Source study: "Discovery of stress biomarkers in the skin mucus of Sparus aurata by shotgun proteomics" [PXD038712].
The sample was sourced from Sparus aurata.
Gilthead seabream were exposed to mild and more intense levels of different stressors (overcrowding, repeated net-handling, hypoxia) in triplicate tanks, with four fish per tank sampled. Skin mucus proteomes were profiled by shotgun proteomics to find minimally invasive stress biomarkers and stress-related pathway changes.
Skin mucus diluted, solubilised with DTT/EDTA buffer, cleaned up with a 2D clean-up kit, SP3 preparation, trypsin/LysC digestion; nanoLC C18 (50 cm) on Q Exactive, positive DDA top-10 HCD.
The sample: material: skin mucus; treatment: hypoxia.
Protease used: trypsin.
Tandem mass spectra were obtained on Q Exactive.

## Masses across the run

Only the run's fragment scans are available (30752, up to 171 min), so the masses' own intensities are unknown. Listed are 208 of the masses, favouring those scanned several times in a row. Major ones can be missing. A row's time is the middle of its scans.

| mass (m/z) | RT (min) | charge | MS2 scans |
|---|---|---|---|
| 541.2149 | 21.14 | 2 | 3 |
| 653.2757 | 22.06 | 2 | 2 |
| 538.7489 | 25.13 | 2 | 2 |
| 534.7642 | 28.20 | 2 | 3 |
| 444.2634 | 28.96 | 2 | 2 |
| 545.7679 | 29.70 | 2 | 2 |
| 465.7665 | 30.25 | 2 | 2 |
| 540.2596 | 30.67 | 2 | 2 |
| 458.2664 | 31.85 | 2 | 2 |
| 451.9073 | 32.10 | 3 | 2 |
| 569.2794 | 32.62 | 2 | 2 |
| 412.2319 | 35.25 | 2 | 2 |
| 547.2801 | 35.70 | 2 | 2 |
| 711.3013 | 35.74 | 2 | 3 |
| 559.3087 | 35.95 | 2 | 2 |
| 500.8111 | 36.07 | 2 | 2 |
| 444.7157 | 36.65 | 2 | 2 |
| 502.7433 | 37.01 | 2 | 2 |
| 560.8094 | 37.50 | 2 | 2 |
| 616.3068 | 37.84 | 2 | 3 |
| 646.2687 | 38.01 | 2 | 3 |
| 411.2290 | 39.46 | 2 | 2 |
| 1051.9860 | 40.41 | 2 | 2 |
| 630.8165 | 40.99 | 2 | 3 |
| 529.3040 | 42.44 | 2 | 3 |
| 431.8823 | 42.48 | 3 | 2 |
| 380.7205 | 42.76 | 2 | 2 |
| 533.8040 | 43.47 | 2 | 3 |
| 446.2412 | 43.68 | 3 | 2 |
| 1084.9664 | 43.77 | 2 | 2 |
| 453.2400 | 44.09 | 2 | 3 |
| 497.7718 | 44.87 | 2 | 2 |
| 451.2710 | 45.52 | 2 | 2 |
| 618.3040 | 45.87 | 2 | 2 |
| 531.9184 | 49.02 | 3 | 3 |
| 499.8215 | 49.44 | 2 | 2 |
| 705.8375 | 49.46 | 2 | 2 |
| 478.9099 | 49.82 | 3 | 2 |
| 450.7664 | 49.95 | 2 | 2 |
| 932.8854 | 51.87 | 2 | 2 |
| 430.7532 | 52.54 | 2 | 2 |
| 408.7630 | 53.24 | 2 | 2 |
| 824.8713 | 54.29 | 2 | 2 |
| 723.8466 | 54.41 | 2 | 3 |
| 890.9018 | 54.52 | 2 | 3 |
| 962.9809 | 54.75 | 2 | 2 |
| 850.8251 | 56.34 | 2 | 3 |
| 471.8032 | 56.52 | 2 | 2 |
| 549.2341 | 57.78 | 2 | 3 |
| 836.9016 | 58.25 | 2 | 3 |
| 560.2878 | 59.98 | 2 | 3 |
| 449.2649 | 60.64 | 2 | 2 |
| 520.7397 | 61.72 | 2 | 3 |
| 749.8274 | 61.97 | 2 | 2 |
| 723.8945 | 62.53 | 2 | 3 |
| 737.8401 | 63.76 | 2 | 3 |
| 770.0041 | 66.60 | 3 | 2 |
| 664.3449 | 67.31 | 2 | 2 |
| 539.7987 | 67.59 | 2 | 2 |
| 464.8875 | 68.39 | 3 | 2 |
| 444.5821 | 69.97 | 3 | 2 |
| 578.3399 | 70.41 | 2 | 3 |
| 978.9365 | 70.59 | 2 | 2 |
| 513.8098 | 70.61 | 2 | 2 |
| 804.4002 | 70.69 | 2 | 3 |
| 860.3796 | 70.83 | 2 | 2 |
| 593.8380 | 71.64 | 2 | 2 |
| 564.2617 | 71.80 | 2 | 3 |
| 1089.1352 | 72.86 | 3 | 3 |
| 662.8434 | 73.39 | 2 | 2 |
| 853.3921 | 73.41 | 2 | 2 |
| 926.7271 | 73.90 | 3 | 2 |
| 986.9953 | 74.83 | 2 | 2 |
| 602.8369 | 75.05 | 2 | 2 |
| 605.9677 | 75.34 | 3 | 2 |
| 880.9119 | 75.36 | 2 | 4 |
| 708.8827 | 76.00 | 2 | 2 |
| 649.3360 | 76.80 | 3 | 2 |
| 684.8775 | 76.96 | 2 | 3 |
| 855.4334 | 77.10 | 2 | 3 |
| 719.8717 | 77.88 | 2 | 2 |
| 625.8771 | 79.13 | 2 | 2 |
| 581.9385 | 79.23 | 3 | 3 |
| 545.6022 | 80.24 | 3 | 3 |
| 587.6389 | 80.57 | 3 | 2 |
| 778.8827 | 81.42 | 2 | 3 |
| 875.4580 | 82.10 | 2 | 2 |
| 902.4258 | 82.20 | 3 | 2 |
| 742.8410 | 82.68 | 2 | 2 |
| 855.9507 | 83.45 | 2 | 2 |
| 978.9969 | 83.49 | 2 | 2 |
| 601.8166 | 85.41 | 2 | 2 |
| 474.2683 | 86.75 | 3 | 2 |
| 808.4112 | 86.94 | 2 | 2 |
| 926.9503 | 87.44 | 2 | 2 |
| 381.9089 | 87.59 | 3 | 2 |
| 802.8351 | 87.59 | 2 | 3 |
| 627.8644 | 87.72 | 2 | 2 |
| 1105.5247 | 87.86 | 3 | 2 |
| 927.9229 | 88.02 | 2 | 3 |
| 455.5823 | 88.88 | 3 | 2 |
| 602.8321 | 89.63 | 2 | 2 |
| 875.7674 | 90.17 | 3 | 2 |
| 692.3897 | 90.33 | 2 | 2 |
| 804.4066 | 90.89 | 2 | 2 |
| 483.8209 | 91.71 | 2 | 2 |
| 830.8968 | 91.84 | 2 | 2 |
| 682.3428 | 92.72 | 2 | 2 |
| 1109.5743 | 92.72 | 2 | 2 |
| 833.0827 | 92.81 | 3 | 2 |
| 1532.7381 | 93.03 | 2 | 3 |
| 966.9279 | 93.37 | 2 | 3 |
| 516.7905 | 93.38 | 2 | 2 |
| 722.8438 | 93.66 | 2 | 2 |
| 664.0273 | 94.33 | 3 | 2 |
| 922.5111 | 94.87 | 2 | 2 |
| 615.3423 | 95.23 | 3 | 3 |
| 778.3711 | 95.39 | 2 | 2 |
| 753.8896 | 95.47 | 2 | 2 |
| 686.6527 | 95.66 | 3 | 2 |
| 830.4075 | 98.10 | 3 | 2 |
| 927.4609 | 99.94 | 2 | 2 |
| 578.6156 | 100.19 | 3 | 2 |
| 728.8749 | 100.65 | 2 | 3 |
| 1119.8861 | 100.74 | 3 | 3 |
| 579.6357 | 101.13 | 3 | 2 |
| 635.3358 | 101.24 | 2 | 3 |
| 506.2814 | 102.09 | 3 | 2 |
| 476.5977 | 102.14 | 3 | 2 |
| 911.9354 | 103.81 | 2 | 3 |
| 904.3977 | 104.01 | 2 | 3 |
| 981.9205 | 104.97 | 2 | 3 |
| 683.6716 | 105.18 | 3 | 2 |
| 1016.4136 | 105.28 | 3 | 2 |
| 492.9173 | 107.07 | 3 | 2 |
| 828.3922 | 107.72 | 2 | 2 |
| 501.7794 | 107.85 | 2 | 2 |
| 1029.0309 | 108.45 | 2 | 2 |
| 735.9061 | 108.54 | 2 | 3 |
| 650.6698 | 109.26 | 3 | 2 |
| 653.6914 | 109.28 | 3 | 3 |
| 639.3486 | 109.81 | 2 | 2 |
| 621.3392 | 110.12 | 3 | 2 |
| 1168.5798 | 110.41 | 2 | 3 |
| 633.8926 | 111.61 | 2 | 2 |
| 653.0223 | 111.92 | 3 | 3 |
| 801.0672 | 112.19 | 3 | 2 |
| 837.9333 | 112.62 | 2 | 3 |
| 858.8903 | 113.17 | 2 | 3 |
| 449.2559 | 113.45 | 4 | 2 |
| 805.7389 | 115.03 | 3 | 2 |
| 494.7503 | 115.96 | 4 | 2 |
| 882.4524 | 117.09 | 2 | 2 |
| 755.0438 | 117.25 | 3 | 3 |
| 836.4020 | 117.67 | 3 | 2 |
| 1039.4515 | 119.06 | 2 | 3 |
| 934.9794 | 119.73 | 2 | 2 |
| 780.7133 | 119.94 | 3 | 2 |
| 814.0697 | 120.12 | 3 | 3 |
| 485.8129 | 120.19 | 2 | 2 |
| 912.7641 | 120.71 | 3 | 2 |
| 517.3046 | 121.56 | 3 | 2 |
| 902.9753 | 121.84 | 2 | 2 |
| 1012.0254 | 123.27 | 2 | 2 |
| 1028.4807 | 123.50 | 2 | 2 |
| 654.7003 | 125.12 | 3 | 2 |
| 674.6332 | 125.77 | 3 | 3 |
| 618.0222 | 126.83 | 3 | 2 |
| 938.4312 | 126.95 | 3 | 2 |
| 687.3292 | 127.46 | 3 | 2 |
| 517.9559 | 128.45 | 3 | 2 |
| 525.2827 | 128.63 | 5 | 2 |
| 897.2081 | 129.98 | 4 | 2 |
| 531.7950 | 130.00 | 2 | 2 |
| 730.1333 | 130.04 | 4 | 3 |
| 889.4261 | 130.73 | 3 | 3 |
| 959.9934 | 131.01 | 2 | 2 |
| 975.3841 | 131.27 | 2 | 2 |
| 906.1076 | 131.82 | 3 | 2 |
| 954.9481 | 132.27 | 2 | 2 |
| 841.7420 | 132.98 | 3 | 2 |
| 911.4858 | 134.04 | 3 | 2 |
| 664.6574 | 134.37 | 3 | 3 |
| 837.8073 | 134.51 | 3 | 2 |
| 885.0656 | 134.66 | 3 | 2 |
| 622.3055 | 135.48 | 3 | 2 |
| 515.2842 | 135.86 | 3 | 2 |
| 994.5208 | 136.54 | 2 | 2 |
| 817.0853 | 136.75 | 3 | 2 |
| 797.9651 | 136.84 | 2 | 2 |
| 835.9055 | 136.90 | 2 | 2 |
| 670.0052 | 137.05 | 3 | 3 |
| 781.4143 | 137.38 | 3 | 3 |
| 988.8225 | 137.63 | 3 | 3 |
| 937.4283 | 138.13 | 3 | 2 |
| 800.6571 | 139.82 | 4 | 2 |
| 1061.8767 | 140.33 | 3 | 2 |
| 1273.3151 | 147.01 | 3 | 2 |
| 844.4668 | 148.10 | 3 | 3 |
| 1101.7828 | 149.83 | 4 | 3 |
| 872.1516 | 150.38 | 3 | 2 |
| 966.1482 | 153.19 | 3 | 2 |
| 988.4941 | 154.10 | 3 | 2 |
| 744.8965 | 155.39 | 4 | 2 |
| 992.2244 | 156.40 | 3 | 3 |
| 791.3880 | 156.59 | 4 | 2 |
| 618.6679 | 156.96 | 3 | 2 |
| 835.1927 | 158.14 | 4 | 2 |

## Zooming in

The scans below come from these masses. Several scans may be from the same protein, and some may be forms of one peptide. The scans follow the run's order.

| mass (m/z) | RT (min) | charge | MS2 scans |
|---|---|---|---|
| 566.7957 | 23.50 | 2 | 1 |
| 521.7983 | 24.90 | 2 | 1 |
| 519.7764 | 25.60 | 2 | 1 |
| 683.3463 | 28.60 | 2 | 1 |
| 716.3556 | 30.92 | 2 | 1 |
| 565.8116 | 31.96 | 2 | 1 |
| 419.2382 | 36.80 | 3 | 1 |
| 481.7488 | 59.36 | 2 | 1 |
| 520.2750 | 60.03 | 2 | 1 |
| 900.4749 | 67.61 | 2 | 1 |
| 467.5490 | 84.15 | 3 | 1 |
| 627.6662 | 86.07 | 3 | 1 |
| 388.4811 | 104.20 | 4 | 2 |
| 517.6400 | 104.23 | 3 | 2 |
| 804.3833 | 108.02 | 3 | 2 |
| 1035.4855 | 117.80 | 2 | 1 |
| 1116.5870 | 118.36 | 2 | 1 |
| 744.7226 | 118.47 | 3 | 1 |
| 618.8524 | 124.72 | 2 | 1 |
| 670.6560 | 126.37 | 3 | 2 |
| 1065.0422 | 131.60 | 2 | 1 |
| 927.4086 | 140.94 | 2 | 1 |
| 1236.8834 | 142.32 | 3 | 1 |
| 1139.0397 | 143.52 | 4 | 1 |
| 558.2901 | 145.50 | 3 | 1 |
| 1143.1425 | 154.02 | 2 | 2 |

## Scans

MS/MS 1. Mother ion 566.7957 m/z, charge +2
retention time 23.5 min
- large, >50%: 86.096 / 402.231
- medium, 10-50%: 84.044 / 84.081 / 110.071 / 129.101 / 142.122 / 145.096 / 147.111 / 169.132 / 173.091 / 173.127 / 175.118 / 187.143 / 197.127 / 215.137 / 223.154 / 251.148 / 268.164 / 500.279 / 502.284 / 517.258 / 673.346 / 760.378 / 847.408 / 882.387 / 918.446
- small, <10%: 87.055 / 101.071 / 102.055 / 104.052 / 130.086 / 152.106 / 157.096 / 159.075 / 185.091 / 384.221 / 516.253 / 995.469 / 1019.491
Possible sequences:
- LTASSGVDPSAK [0.99]
What each peak is: 402.23 y4 | 86.10 imm. L/I | 197.13 b2-H2O | 187.14 a2 | 847.41 y9 | 215.14 b2 | 918.45 y10 | 129.10 y1-H2O | 760.38 y8 | 268.16 b3-H2O | 673.35 y7 | 84.08 imm. K-NH3 | 173.09 int(TA) | 517.26 b6 | 145.10 int(TA-CO) | 147.11 y1 | 130.09 y1-NH3 | 159.08 int(AS) | 384.22 y4-H2O | 1019.49 y11 | 157.10 int(GV) | 185.09 int(PS)

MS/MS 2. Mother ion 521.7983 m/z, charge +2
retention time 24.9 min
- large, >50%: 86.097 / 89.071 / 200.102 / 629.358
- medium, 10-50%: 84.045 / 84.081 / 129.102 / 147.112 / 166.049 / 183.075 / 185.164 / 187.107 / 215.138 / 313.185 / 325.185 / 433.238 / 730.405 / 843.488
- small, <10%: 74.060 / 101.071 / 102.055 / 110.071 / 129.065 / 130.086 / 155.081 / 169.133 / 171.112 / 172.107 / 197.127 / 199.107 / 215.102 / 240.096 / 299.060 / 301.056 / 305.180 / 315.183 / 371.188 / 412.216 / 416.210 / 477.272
Possible sequences:
- AQLTPVQSAK [0.99]
What each peak is: 200.10 b2 | 629.36 y6 | 86.10 imm. L/I | 183.08 b2-NH3 | 843.49 y8 | 730.41 y7 | 325.19 int(PVQ) | 313.19 b3 | 129.10 y1-H2O | 433.24 y4 | 147.11 y1 | 215.14 int(LT) | 84.08 imm. K-NH3 | 84.05 imm. Q-NH3 | 305.18 y3 | 101.07 imm. Q | 315.18 y6^2 | 172.11 a2 | 74.06 imm. T | 477.27 y9-H2O^2 | 197.13 int(PV) | 130.09 y1-NH3 | 416.21 y4-NH3 | 171.11 int(TP-CO) | 169.13 int(PV-CO) | 199.11 int(TP) | 412.22 int(PVQS)

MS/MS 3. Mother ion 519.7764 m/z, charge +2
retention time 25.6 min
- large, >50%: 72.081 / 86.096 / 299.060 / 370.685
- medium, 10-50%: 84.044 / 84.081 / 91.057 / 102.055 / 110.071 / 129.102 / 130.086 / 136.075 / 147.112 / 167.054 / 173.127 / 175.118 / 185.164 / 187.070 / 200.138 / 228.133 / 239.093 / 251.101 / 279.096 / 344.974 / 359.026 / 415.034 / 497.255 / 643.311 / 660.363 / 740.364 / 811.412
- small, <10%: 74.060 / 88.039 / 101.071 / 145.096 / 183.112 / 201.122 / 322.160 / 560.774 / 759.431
Possible sequences:
- NLSNLANHR [0.90]
What each peak is: 86.10 imm. L/I | 200.14 a2 | 811.41 y7 | 110.07 imm. H | 175.12 y1 | 228.13 b2 | 497.26 y4

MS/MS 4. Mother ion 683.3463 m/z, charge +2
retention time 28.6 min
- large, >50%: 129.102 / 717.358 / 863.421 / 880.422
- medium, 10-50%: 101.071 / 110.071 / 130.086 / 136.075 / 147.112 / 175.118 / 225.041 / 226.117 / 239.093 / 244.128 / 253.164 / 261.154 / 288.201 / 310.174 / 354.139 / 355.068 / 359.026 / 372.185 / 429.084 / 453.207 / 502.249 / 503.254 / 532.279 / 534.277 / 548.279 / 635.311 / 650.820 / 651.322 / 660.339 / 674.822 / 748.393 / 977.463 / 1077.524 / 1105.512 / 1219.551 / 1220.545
Possible sequences:
- LRDYSLDNQNK [0.90]
What each peak is: 129.10 y1-H2O | 863.42 b7 | 147.11 y1 | 101.07 imm. Q | 977.46 b8 | 261.15 y2 | 635.31 b5 | 503.25 y4 | 674.82 parent-NH3^2 | 130.09 y1-NH3 | 748.39 b6 | 253.16 b2-NH3 | 1220.55 b10 13C | 1105.51 b9 | 244.13 y2-NH3 | 136.08 imm. Y | 1077.52 a9 | 1219.55 b10 | 548.28 b4 | 372.19 y3-NH3

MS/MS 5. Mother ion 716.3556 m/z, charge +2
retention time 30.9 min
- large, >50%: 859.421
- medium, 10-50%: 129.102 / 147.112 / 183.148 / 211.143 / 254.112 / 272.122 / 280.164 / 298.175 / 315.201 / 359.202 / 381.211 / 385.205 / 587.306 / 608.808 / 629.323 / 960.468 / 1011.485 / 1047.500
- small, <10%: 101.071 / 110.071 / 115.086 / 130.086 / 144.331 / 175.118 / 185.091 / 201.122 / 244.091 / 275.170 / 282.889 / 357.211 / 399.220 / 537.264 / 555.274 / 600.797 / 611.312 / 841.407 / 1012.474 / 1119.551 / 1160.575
Possible sequences:
- SSPLSTPSSSAAPSR [0.99]
What each peak is: 859.42 y9 | 1047.50 y11 | 183.15 int(PL-CO) | 960.47 y10 | 211.14 int(PL) | 629.32 y13^2 | 254.11 b3-H2O | 298.18 int(SPL) | 272.12 b3 | 385.21 b4 | 280.16 int(SPL-H2O) | 359.20 y3 | 175.12 y1 | 1160.58 y12 | 357.21 a4 | 201.12 int(LS) | 399.22 int(PLST) | 185.09 int(SP) | 555.27 b6-H2O | 841.41 y9-H2O

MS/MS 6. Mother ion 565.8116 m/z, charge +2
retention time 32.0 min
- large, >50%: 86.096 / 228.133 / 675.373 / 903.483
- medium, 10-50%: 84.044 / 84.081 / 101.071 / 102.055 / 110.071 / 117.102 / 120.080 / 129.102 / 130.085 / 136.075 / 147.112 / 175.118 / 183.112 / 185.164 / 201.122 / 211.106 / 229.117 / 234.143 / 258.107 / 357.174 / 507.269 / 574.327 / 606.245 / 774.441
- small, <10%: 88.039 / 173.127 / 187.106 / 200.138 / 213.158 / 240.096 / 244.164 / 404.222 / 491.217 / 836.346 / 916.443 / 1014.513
Possible sequences:
- VQEVTGLQTR [0.99]
What each peak is: 86.10 imm. L/I | 903.48 y8 | 228.13 b2 | 675.37 y6 | 201.12 int(VT) | 774.44 y7 | 574.33 y5 | 211.11 b2-NH3 | 175.12 y1 | 84.04 imm. E-H2O | 357.17 b3 | 229.12 int(EV) | 101.07 imm. Q | 507.27 y9-H2O^2 | 102.06 imm. E | 258.11 int(QE) | 183.11 int(VT-H2O) | 200.14 a2 | 173.13 int(VT-CO) | 404.22 y3 | 1014.51 y9-NH3 | 240.10 int(QE-H2O)

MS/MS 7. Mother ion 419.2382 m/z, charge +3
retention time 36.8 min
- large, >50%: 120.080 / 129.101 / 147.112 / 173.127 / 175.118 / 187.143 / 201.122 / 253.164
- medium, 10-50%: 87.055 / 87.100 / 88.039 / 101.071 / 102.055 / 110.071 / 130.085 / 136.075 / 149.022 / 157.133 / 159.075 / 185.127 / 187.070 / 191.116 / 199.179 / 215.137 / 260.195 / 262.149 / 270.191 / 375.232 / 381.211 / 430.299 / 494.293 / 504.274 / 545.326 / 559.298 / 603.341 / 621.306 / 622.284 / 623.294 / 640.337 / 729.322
Possible sequences:
- LRPGTDADAVIK [0.99]
What each peak is: 147.11 y1 | 129.10 y1-H2O | 175.12 b3-H2O^2 | 253.16 b2-NH3 | 130.09 y1-NH3 | 260.20 y2 | 270.19 b2 | 88.04 imm. D | 640.34 b6 | 545.33 y5 | 430.30 y4

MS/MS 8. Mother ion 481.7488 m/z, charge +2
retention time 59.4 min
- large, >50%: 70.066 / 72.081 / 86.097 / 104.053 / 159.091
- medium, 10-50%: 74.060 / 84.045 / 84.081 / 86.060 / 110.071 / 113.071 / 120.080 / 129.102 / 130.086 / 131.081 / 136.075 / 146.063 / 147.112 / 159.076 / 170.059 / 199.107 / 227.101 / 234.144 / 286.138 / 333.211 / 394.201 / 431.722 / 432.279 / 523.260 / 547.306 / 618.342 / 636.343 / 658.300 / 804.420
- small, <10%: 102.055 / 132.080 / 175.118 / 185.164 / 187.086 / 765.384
Possible sequences:
- GTWADVVSK [0.99]
What each peak is: 159.09 imm. W | 72.08 imm. V | 394.20 y7-NH3^2 | 234.14 y2 | 131.08 a2 | 618.34 y6 | 147.11 y1 | 129.10 y1-H2O | 159.08 b2 | 84.08 imm. K-NH3 | 74.06 imm. T | 130.09 y1-NH3 | 547.31 y5 | 333.21 y3 | 804.42 y7 | 286.14 int(ADV) | 432.28 y4

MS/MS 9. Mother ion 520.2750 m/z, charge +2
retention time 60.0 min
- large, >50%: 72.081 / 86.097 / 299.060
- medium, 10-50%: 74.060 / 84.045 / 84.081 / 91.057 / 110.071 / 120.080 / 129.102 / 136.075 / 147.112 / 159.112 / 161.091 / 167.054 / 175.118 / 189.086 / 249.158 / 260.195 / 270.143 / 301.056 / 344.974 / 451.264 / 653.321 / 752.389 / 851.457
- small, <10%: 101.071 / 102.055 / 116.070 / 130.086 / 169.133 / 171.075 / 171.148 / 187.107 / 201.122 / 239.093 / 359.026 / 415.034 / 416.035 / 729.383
Possible sequences:
- TSVVSDYIR [0.99]
What each peak is: 86.10 imm. L/I | 72.08 imm. V | 752.39 y6 | 653.32 y5 | 136.08 imm. Y | 270.14 b3-H2O | 189.09 b2 | 175.12 y1 | 74.06 a1 | 161.09 a2 | 451.26 y3 | 851.46 y7 | 159.11 int(SV-CO) | 171.08 b2-H2O | 187.11 int(SV)

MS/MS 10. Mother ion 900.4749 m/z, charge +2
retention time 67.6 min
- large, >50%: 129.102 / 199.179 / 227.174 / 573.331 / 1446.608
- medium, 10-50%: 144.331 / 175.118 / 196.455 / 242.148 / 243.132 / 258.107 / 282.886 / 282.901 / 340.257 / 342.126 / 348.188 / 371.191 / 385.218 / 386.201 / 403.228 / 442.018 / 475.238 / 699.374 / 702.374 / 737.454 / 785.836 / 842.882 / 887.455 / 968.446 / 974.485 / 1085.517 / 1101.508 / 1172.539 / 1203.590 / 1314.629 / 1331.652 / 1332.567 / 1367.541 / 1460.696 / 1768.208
Possible sequences:
- LLLEQTQSNAEGLQQK [0.99]
What each peak is: 227.17 b2 | 573.33 y5 | 129.10 y1-H2O | 199.18 a2 | 242.15 int(LQ) | 1203.59 y11 | 974.49 y9 | 243.13 int(LE) | 1460.70 y13 | 887.46 y8 | 385.22 y3-H2O | 1085.52 y10-NH3 | 340.26 b3 | 371.19 int(LEQ) | 1331.65 y12 | 702.37 y6 | 386.20 y3-NH3 | 258.11 int(EQ) | 1314.63 y12-NH3 | 403.23 y3

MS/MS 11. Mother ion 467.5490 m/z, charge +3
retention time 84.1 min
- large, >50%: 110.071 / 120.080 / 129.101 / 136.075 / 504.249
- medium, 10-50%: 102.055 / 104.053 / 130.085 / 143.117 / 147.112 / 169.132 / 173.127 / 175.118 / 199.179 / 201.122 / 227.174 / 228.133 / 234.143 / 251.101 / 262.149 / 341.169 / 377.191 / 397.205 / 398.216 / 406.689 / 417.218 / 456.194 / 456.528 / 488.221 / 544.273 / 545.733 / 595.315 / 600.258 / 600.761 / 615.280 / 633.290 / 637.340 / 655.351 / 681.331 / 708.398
Possible sequences:
- NPVDYMHFYSK [0.99]
What each peak is: 110.07 imm. H | 120.08 imm. F | 129.10 y1-H2O | 136.08 imm. Y | 147.11 y1 | 130.09 y1-NH3 | 406.69 y6^2 | 234.14 y2 | 544.27 y4 | 341.17 y5^2 | 681.33 y5 | 488.22 y7^2 | 545.73 y8^2 | 104.05 imm. M | 397.21 y3 | 251.10 int(YS)

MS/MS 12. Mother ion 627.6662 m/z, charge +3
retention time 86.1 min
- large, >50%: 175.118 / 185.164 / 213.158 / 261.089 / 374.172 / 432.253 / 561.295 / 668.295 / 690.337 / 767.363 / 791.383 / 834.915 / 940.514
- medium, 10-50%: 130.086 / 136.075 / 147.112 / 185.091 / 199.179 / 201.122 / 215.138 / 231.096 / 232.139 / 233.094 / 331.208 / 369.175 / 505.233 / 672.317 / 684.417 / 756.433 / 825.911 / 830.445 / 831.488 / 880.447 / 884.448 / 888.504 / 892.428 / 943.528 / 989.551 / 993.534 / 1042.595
Possible sequences:
- IVARPFFGTTTEETVGR [0.99]
What each peak is: 185.16 a2 | 561.30 y5 | 791.38 y7 | 213.16 b2 | 690.34 y6 | 834.92 y15^2 | 175.12 y1 | 432.25 y4 | 888.50 b8 | 892.43 y8 | 884.45 y16^2 | 232.14 y2 | 989.55 b9 | 201.12 int(TV) | 825.91 y15-H2O^2 | 331.21 y3 | 831.49 b7 | 231.10 int(TE) | 684.42 b6

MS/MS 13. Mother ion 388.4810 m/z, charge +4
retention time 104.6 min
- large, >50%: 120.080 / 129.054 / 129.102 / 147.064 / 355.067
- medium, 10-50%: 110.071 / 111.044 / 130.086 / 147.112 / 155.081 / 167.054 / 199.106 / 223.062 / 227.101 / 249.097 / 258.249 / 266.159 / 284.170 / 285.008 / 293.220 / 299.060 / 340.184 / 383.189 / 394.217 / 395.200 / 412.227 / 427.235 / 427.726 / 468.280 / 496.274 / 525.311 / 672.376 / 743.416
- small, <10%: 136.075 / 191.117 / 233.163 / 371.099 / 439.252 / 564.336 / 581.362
Possible sequences:
- LKPELVQAFIQHK [0.99]
What each peak is: 120.08 imm. F | 129.10 y1-H2O | 110.07 imm. H | 284.17 y2 | 525.31 y4 | 427.73 y7-NH3^2 | 340.18 int(PEL) | 395.20 y3-NH3 | 468.28 b4 | 147.11 y1 | 266.16 y2-H2O | 672.38 y5 | 394.22 y3-H2O | 412.23 y3 | 130.09 y1-NH3 | 743.42 y6 | 581.36 b5 | 564.34 b5-NH3 | 439.25 int(PELV)

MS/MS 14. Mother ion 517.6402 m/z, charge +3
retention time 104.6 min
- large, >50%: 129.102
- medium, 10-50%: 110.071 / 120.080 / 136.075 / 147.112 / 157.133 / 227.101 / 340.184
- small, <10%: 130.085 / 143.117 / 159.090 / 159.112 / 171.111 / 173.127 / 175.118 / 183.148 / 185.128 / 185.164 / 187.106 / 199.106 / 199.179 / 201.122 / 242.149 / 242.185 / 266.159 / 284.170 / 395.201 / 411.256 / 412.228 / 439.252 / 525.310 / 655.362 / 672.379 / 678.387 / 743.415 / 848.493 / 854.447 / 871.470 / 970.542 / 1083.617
The same neutral mass as scan 13, at another charge and at about the same time. The peaks in common include scan 13's y1, y2, y3, y4, y5 and y6.
Possible sequences:
- LKPELVQAFIQHK [0.99]
What each peak is: 129.10 y1-H2O | 120.08 imm. F | 340.18 int(PEL) | 110.07 imm. H | 147.11 y1 | 743.42 y6 | 130.09 y1-NH3 | 284.17 y2 | 655.36 y11^2 | 672.38 y5 | 854.45 y7-NH3 | 871.47 y7 | 439.25 int(PELV) | 525.31 y4 | 266.16 y2-H2O | 242.19 b2 | 970.54 y8 | 412.23 y3 | 1083.62 y9 | 395.20 y3-NH3

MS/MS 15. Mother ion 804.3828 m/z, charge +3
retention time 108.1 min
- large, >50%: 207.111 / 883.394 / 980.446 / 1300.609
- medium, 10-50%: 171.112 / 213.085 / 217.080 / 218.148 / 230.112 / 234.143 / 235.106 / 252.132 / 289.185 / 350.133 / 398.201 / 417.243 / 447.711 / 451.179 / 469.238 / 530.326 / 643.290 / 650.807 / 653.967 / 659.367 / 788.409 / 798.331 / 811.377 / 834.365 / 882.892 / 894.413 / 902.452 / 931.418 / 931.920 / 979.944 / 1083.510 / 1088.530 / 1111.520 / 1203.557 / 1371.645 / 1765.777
Possible sequences:
- LGVEDEPATQAPDWNEELQAAK [0.99]
What each peak is: 1300.61 y11 | 650.81 y11^2 | 902.45 y8 | 643.29 b6 | 1088.53 y9 | 811.38 b8 | 1203.56 y10 | 659.37 y6 | 788.41 y7 | 289.19 y3 | 469.24 int(PATQA) | 530.33 y5 | 894.41 b9-H2O | 398.20 int(PATQ) | 218.15 y2 | 417.24 y4 | 1371.65 y12 | 171.11 b2 | 1111.52 b11

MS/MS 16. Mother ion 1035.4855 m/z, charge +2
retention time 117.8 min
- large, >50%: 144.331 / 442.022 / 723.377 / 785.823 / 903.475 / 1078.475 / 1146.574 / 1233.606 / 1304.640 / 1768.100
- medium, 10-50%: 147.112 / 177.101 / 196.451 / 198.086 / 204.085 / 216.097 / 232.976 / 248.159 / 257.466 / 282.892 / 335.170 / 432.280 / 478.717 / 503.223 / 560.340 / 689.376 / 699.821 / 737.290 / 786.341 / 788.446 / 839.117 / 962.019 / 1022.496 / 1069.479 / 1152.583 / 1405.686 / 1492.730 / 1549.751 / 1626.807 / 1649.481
Possible sequences:
- GTGFGTGSTASGWDVEQALTK [0.90]
What each peak is: 1233.61 y11 | 1146.57 y10 | 1304.64 y12 | 903.48 y8 | 1405.69 y13 | 689.38 y6 | 248.16 y2 | 216.10 b3 | 147.11 y1 | 788.45 y7 | 503.22 b6-H2O | 1549.75 y15 | 1492.73 y14 | 432.28 y4 | 560.34 y5 | 198.09 b3-H2O

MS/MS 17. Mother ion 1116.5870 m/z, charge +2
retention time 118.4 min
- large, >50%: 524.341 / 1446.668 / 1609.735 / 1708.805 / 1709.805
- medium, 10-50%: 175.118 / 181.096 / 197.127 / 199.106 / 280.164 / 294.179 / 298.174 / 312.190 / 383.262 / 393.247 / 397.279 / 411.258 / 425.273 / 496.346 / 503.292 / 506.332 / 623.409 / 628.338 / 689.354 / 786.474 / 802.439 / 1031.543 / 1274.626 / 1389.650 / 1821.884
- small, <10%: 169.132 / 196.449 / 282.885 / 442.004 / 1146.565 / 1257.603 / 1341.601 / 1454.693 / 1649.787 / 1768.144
Possible sequences:
- VPTLIVYGDQDTQLGEQSLR [0.90]
What each peak is: 1609.74 y14 | 1446.67 y13 | 1709.81 y15 13C | 1708.81 y15 | 524.34 b5 | 411.26 b4 | 312.19 int(PTL) | 425.27 int(PTLI) | 623.41 b6 | 383.26 a4 | 1031.54 y9 | 689.35 y6 | 1274.63 y11 | 496.35 a5 | 294.18 int(PTL-H2O) | 298.17 b3 | 1821.88 y16 | 175.12 y1 | 1389.65 y12 | 393.25 b4-H2O | 503.29 y4 | 181.10 int(PT-H2O) | 802.44 y7 | 197.13 b2 | 199.11 int(PT) | 280.16 b3-H2O | 786.47 b7 | 506.33 b5-H2O | 1146.57 y10 | 169.13 a2 | 1257.60 y11-NH3

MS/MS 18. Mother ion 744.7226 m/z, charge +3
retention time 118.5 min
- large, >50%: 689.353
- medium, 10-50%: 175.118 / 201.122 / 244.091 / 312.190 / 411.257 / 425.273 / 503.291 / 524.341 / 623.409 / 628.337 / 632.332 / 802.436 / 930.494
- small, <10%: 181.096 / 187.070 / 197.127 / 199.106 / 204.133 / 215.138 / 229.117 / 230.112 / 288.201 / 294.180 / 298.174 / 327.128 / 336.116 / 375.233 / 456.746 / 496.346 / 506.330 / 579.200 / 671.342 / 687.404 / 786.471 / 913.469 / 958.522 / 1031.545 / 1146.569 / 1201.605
The same neutral mass as scan 17, at another charge and at about the same time. The peaks in common include that scan's b6, b7, y1, y4, y6, y7, y9 and y10.
Possible sequences:
- VPTLIVYGDQDTQLGEQSLR [0.99]
What each peak is: 689.35 y6 | 802.44 y7 | 524.34 b5 | 623.41 b6 | 930.49 y8 | 175.12 y1 | 503.29 y4 | 425.27 int(PTLI) | 632.33 y5 | 411.26 b4 | 201.12 int(SL) | 312.19 int(PTL) | 244.09 int(DQ) | 496.35 a5 | 786.47 b7 | 294.18 int(PTL-H2O) | 375.23 y3 | 913.47 y8-NH3 | 197.13 b2 | 215.14 int(TL) | 230.11 int(TQ) | 1031.55 y9 | 1146.57 y10 | 687.40 int(PTLIVY) | 958.52 b9 | 456.75 y8-H2O^2 | 199.11 int(PT) | 298.17 b3 | 181.10 int(PT-H2O) | 1201.61 b11 | 336.12 int(YGD) | 671.34 y6-H2O | 288.20 y2 | 187.07 int(GE) | 506.33 b5-H2O

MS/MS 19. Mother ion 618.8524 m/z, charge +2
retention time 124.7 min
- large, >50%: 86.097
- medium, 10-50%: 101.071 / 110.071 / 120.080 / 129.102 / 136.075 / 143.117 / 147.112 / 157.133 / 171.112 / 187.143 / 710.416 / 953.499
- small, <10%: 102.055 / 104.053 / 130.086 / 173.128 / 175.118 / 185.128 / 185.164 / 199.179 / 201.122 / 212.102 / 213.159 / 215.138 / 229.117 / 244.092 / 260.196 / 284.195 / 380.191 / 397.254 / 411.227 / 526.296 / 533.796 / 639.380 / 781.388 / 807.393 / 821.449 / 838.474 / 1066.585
Possible sequences:
- GLLDQALEHLK [0.99]
What each peak is: 86.10 imm. L/I | 143.12 a2 | 129.10 y1-H2O | 110.07 imm. H | 953.50 y8 | 171.11 b2 | 147.11 y1 | 101.07 imm. Q | 710.42 y6 | 157.13 int(AL-CO) | 397.25 y3 | 130.09 y1-NH3 | 1066.59 y9 | 639.38 y5 | 229.12 int(LD) | 201.12 int(LD-CO) | 102.06 imm. E | 260.20 y2 | 821.45 y7-NH3 | 526.30 y4 | 533.80 y9^2 | 838.47 y7 | 185.13 int(AL) | 284.20 b3 | 411.23 y7-NH3^2 | 244.09 int(DQ) | 380.19 int(LEH)

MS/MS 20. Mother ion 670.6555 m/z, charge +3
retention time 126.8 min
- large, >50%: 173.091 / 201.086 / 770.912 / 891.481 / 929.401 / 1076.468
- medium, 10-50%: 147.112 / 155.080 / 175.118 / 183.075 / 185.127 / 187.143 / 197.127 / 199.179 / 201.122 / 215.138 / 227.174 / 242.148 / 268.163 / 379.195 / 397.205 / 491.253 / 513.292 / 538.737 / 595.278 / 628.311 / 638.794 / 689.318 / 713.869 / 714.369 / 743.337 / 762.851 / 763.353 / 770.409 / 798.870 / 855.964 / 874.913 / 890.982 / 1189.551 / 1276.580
Possible sequences:
- EALTAFTSLFGEDHSQTR [0.99]
What each peak is: 929.40 y8 | 1076.47 y9 | 201.09 b2 | 173.09 a2 | 628.31 y5 | 175.12 y1 | 689.32 y12^2 | 538.74 y9^2 | 638.79 y11^2 | 1276.58 y11 | 743.34 y6 | 763.35 y13^2 13C | 762.85 y13^2 | 397.21 b4-H2O | 215.14 int(LT) | 183.08 b2-H2O | 185.13 int(AL) | 595.28 y10^2 | 197.13 int(LT-H2O) | 201.12 int(SL) | 187.14 int(LT-CO) | 1189.55 y10 | 491.25 y4

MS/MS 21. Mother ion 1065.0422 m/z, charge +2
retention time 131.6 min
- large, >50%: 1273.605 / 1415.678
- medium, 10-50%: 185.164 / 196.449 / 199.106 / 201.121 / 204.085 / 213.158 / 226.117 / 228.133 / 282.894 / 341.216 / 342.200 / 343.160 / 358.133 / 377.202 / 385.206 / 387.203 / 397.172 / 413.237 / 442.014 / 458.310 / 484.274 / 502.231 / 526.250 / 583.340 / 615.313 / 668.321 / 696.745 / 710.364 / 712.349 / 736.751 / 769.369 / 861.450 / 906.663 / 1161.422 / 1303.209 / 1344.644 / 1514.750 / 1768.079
Possible sequences:
- LVEAAMVAAPEADLLEETEK [0.99]
What each peak is: 1273.61 y11 | 1415.68 y13 | 1344.64 y12 | 615.31 b6 | 1514.75 y14 | 484.27 b5 | 342.20 b3 | 213.16 b2 | 185.16 a2 | 861.45 y7 | 526.25 int(PEADL) | 377.20 y3 | 413.24 b4

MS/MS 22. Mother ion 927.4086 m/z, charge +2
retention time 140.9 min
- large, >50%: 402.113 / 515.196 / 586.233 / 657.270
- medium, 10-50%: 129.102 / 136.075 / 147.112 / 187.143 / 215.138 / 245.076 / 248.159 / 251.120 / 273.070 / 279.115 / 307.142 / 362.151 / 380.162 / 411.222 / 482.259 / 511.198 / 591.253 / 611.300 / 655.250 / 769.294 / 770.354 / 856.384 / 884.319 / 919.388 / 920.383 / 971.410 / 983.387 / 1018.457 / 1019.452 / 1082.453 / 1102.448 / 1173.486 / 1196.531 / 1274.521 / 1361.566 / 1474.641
Possible sequences:
- MFTLSTAMDNMEAYTK [0.99]
What each peak is: 251.12 a2 | 362.15 b3-H2O | 380.16 b3 | 1361.57 y12 | 279.12 b2 | 1173.49 y10 | 1102.45 y9 | 129.10 y1-H2O | 136.08 imm. Y | 482.26 y4 | 971.41 y8 | 147.11 y1 | 856.38 y7 | 248.16 y2 | 411.22 y3 | 1474.64 y13 | 611.30 y5

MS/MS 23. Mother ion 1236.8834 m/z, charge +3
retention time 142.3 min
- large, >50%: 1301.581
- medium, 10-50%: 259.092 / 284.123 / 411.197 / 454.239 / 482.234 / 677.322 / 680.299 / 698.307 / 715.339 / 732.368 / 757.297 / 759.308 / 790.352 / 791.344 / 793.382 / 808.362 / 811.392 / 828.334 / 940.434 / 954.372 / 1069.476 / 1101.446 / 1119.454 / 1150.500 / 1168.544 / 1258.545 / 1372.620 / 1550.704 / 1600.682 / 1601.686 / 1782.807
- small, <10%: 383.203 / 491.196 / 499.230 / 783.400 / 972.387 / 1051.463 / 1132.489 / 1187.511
Possible sequences: no peptide assigned

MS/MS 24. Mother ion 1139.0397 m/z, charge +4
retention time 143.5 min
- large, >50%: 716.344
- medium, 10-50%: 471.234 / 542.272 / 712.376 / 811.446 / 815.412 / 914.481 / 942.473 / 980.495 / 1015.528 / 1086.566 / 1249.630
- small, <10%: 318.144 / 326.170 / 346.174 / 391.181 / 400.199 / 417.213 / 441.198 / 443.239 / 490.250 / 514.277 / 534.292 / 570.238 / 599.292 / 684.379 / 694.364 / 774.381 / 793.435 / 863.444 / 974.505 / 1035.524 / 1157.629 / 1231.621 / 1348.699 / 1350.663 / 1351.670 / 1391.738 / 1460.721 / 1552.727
Possible sequences: unidentified

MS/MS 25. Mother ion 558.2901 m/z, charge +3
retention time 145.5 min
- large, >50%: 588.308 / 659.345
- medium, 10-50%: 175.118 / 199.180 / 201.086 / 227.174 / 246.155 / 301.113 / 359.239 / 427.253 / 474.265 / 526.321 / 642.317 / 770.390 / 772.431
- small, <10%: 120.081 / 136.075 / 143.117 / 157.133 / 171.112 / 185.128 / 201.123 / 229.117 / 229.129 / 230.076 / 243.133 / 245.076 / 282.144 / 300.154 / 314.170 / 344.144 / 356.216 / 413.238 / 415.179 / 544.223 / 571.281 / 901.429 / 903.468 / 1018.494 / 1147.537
Possible sequences:
- LLEAVEDMLANDIAR [0.99]
What each peak is: 659.35 y6 | 588.31 y5 | 199.18 a2 | 359.24 y3 | 772.43 y7 | 227.17 b2 | 175.12 y1 | 770.39 b7 | 474.27 y4 | 246.16 y2 | 427.25 b4 | 642.32 y6-NH3 | 201.09 int(EA) | 526.32 b5 | 301.11 int(AND) | 356.22 b3 | 314.17 int(LEA) | 413.24 int(LEAV) | 300.15 int(EAV) | 245.08 int(ED) | 1018.49 y9 | 344.14 int(VED) | 571.28 y5-NH3 | 903.47 y8 | 1147.54 y10 | 230.08 int(ND) | 201.12 int(VE-CO) | 229.13 y2-NH3 | 243.13 int(LE) | 157.13 int(LA-CO) | 143.12 int(AV-CO) | 229.12 int(VE) | 185.13 int(LA) | 171.11 int(AV) | 415.18 int(AVED) | 282.14 int(EAV-H2O) | 901.43 b8

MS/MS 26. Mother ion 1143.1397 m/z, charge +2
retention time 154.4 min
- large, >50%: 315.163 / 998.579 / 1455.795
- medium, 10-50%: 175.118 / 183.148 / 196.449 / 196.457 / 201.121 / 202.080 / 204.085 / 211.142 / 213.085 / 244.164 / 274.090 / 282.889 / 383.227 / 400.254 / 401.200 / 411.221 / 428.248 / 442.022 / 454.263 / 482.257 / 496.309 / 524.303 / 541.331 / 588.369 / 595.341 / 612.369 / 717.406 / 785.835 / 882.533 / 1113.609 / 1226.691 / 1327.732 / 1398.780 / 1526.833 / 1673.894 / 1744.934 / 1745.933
Possible sequences:
- SNLLLAFAGATLDPLAELQSIK [0.99]
What each peak is: 998.58 y9 | 315.16 b3 | 1455.80 y14 | 202.08 b2 | 1673.89 y16 | 1526.83 y15 | 428.25 b4 | 1745.93 y17 13C | 183.15 int(PL-CO) | 612.37 b6 | 1327.73 y12 | 401.20 int(ATLD) | 588.37 y5 | 1113.61 y10 | 541.33 b5 | 1226.69 y11 | 1744.93 y17 | 213.09 int(DP) | 524.30 b5-NH3 | 1398.78 y13 | 595.34 b6-NH3 | 201.12 int(SI) | 717.41 y6 | 211.14 int(PL) | 411.22 b4-NH3 | 400.25 a4

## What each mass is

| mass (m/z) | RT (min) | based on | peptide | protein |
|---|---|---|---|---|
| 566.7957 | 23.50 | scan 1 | LTASSGVDPSAK | BIRC6 |
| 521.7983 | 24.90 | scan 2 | AQLTPVQSAK | CORO7 |
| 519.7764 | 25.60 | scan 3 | NLSNLANHR | ABHD14B |
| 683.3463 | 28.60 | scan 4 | LRDYSLDNQNK | si:ch211-166a6.5 |
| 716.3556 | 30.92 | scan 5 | SSPLSTPSSSAAPSR | CORO7 |
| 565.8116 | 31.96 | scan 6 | VQEVTGLQTR | Ribosome binding protein 1b (A0A671V3Q8) |
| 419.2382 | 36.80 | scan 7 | LRPGTDADAVIK | FKBP10 |
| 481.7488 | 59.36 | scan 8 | GTWADVVSK | si:ch211-166a6.5 |
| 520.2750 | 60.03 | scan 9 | TSVVSDYIR | FKBP10 |
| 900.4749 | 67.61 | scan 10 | LLLEQTQSNAEGLQQK | AKAP9 |
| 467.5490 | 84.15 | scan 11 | NPVDYMHFYSK | HD domain-containing protein (A0A671W541) |
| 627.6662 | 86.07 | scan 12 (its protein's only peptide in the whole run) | IVARPFFGTTTEETVGR | soul4 (rests on one peptide) |
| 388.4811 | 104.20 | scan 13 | LKPELVQAFIQHK | si:ch211-166a6.5 |
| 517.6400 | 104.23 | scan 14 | LKPELVQAFIQHK | si:ch211-166a6.5 |
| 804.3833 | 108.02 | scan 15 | LGVEDEPATQAPDWNEELQAAK | si:ch211-166a6.5 |
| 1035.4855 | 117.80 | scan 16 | GTGFGTGSTASGWDVEQALTK | BIRC6 |
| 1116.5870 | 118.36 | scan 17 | VPTLIVYGDQDTQLGEQSLR | ABHD14B |
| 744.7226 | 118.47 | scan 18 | VPTLIVYGDQDTQLGEQSLR | ABHD14B |
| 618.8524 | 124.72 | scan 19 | GLLDQALEHLK | si:ch211-166a6.5 |
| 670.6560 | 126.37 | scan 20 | EALTAFTSLFGEDHSQTR | si:ch211-166a6.5 |
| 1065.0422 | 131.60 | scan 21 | LVEAAMVAAPEADLLEETEK | AKAP9 |
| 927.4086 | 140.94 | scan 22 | MFTLSTAMDNMEAYTK | HD domain-containing protein (A0A671W541) |
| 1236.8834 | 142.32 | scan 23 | not assigned | - |
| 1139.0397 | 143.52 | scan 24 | not assigned | - |
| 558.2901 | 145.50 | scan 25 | LLEAVEDMLANDIAR | EHD1 |
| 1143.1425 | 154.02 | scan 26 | SNLLLAFAGATLDPLAELQSIK | si:ch211-166a6.5 |

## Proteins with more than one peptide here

- Scans 1 and 16: 2 peptides of Dual E2 ubiquitin-conjugating enzyme/E3 ubiquitin-protein ligase BIRC6 (BIRC6, A0A671VE82). These scans cover residues 4040-4051 and 4397-4417 of its 4967 residues.
- Scans 2 and 5: 2 peptides of Coronin (CORO7, A0A671Y994). These scans cover residues 202-211 and 428-442 of its 930 residues.
- Scans 3, 17 and 18: 2 peptides of Putative protein-lysine deacylase ABHD14B (ABHD14B, A0A671W9Q2). These scans cover residues 153-181 of its 331 residues.
- Scans 4, 8, 13, 14, 15, 19, 20 and 26: 7 peptides of Clustered mitochondria protein homolog (si:ch211-166a6.5, A0A671VX12). These scans cover residues 77-98, 336-357, 626-638, 912-922, 961-971, 1136-1153 and 1368-1376 of its 1405 residues.
- Scans 7 and 9: 2 peptides of peptidylprolyl isomerase (FKBP10, A0A671XTI6). These scans cover residues 173-181 and 539-550 of its 585 residues.
- Scans 10 and 21: 2 peptides of A-kinase anchoring protein 9 (AKAP9, A0A671W395). These scans cover residues 1101-1120 and 1579-1594 of its 2590 residues.
- Scans 11 and 22: 2 peptides of HD domain-containing protein (LOC115585100, A0A671W541). These scans cover residues 322-337 and 394-404 of its 473 residues.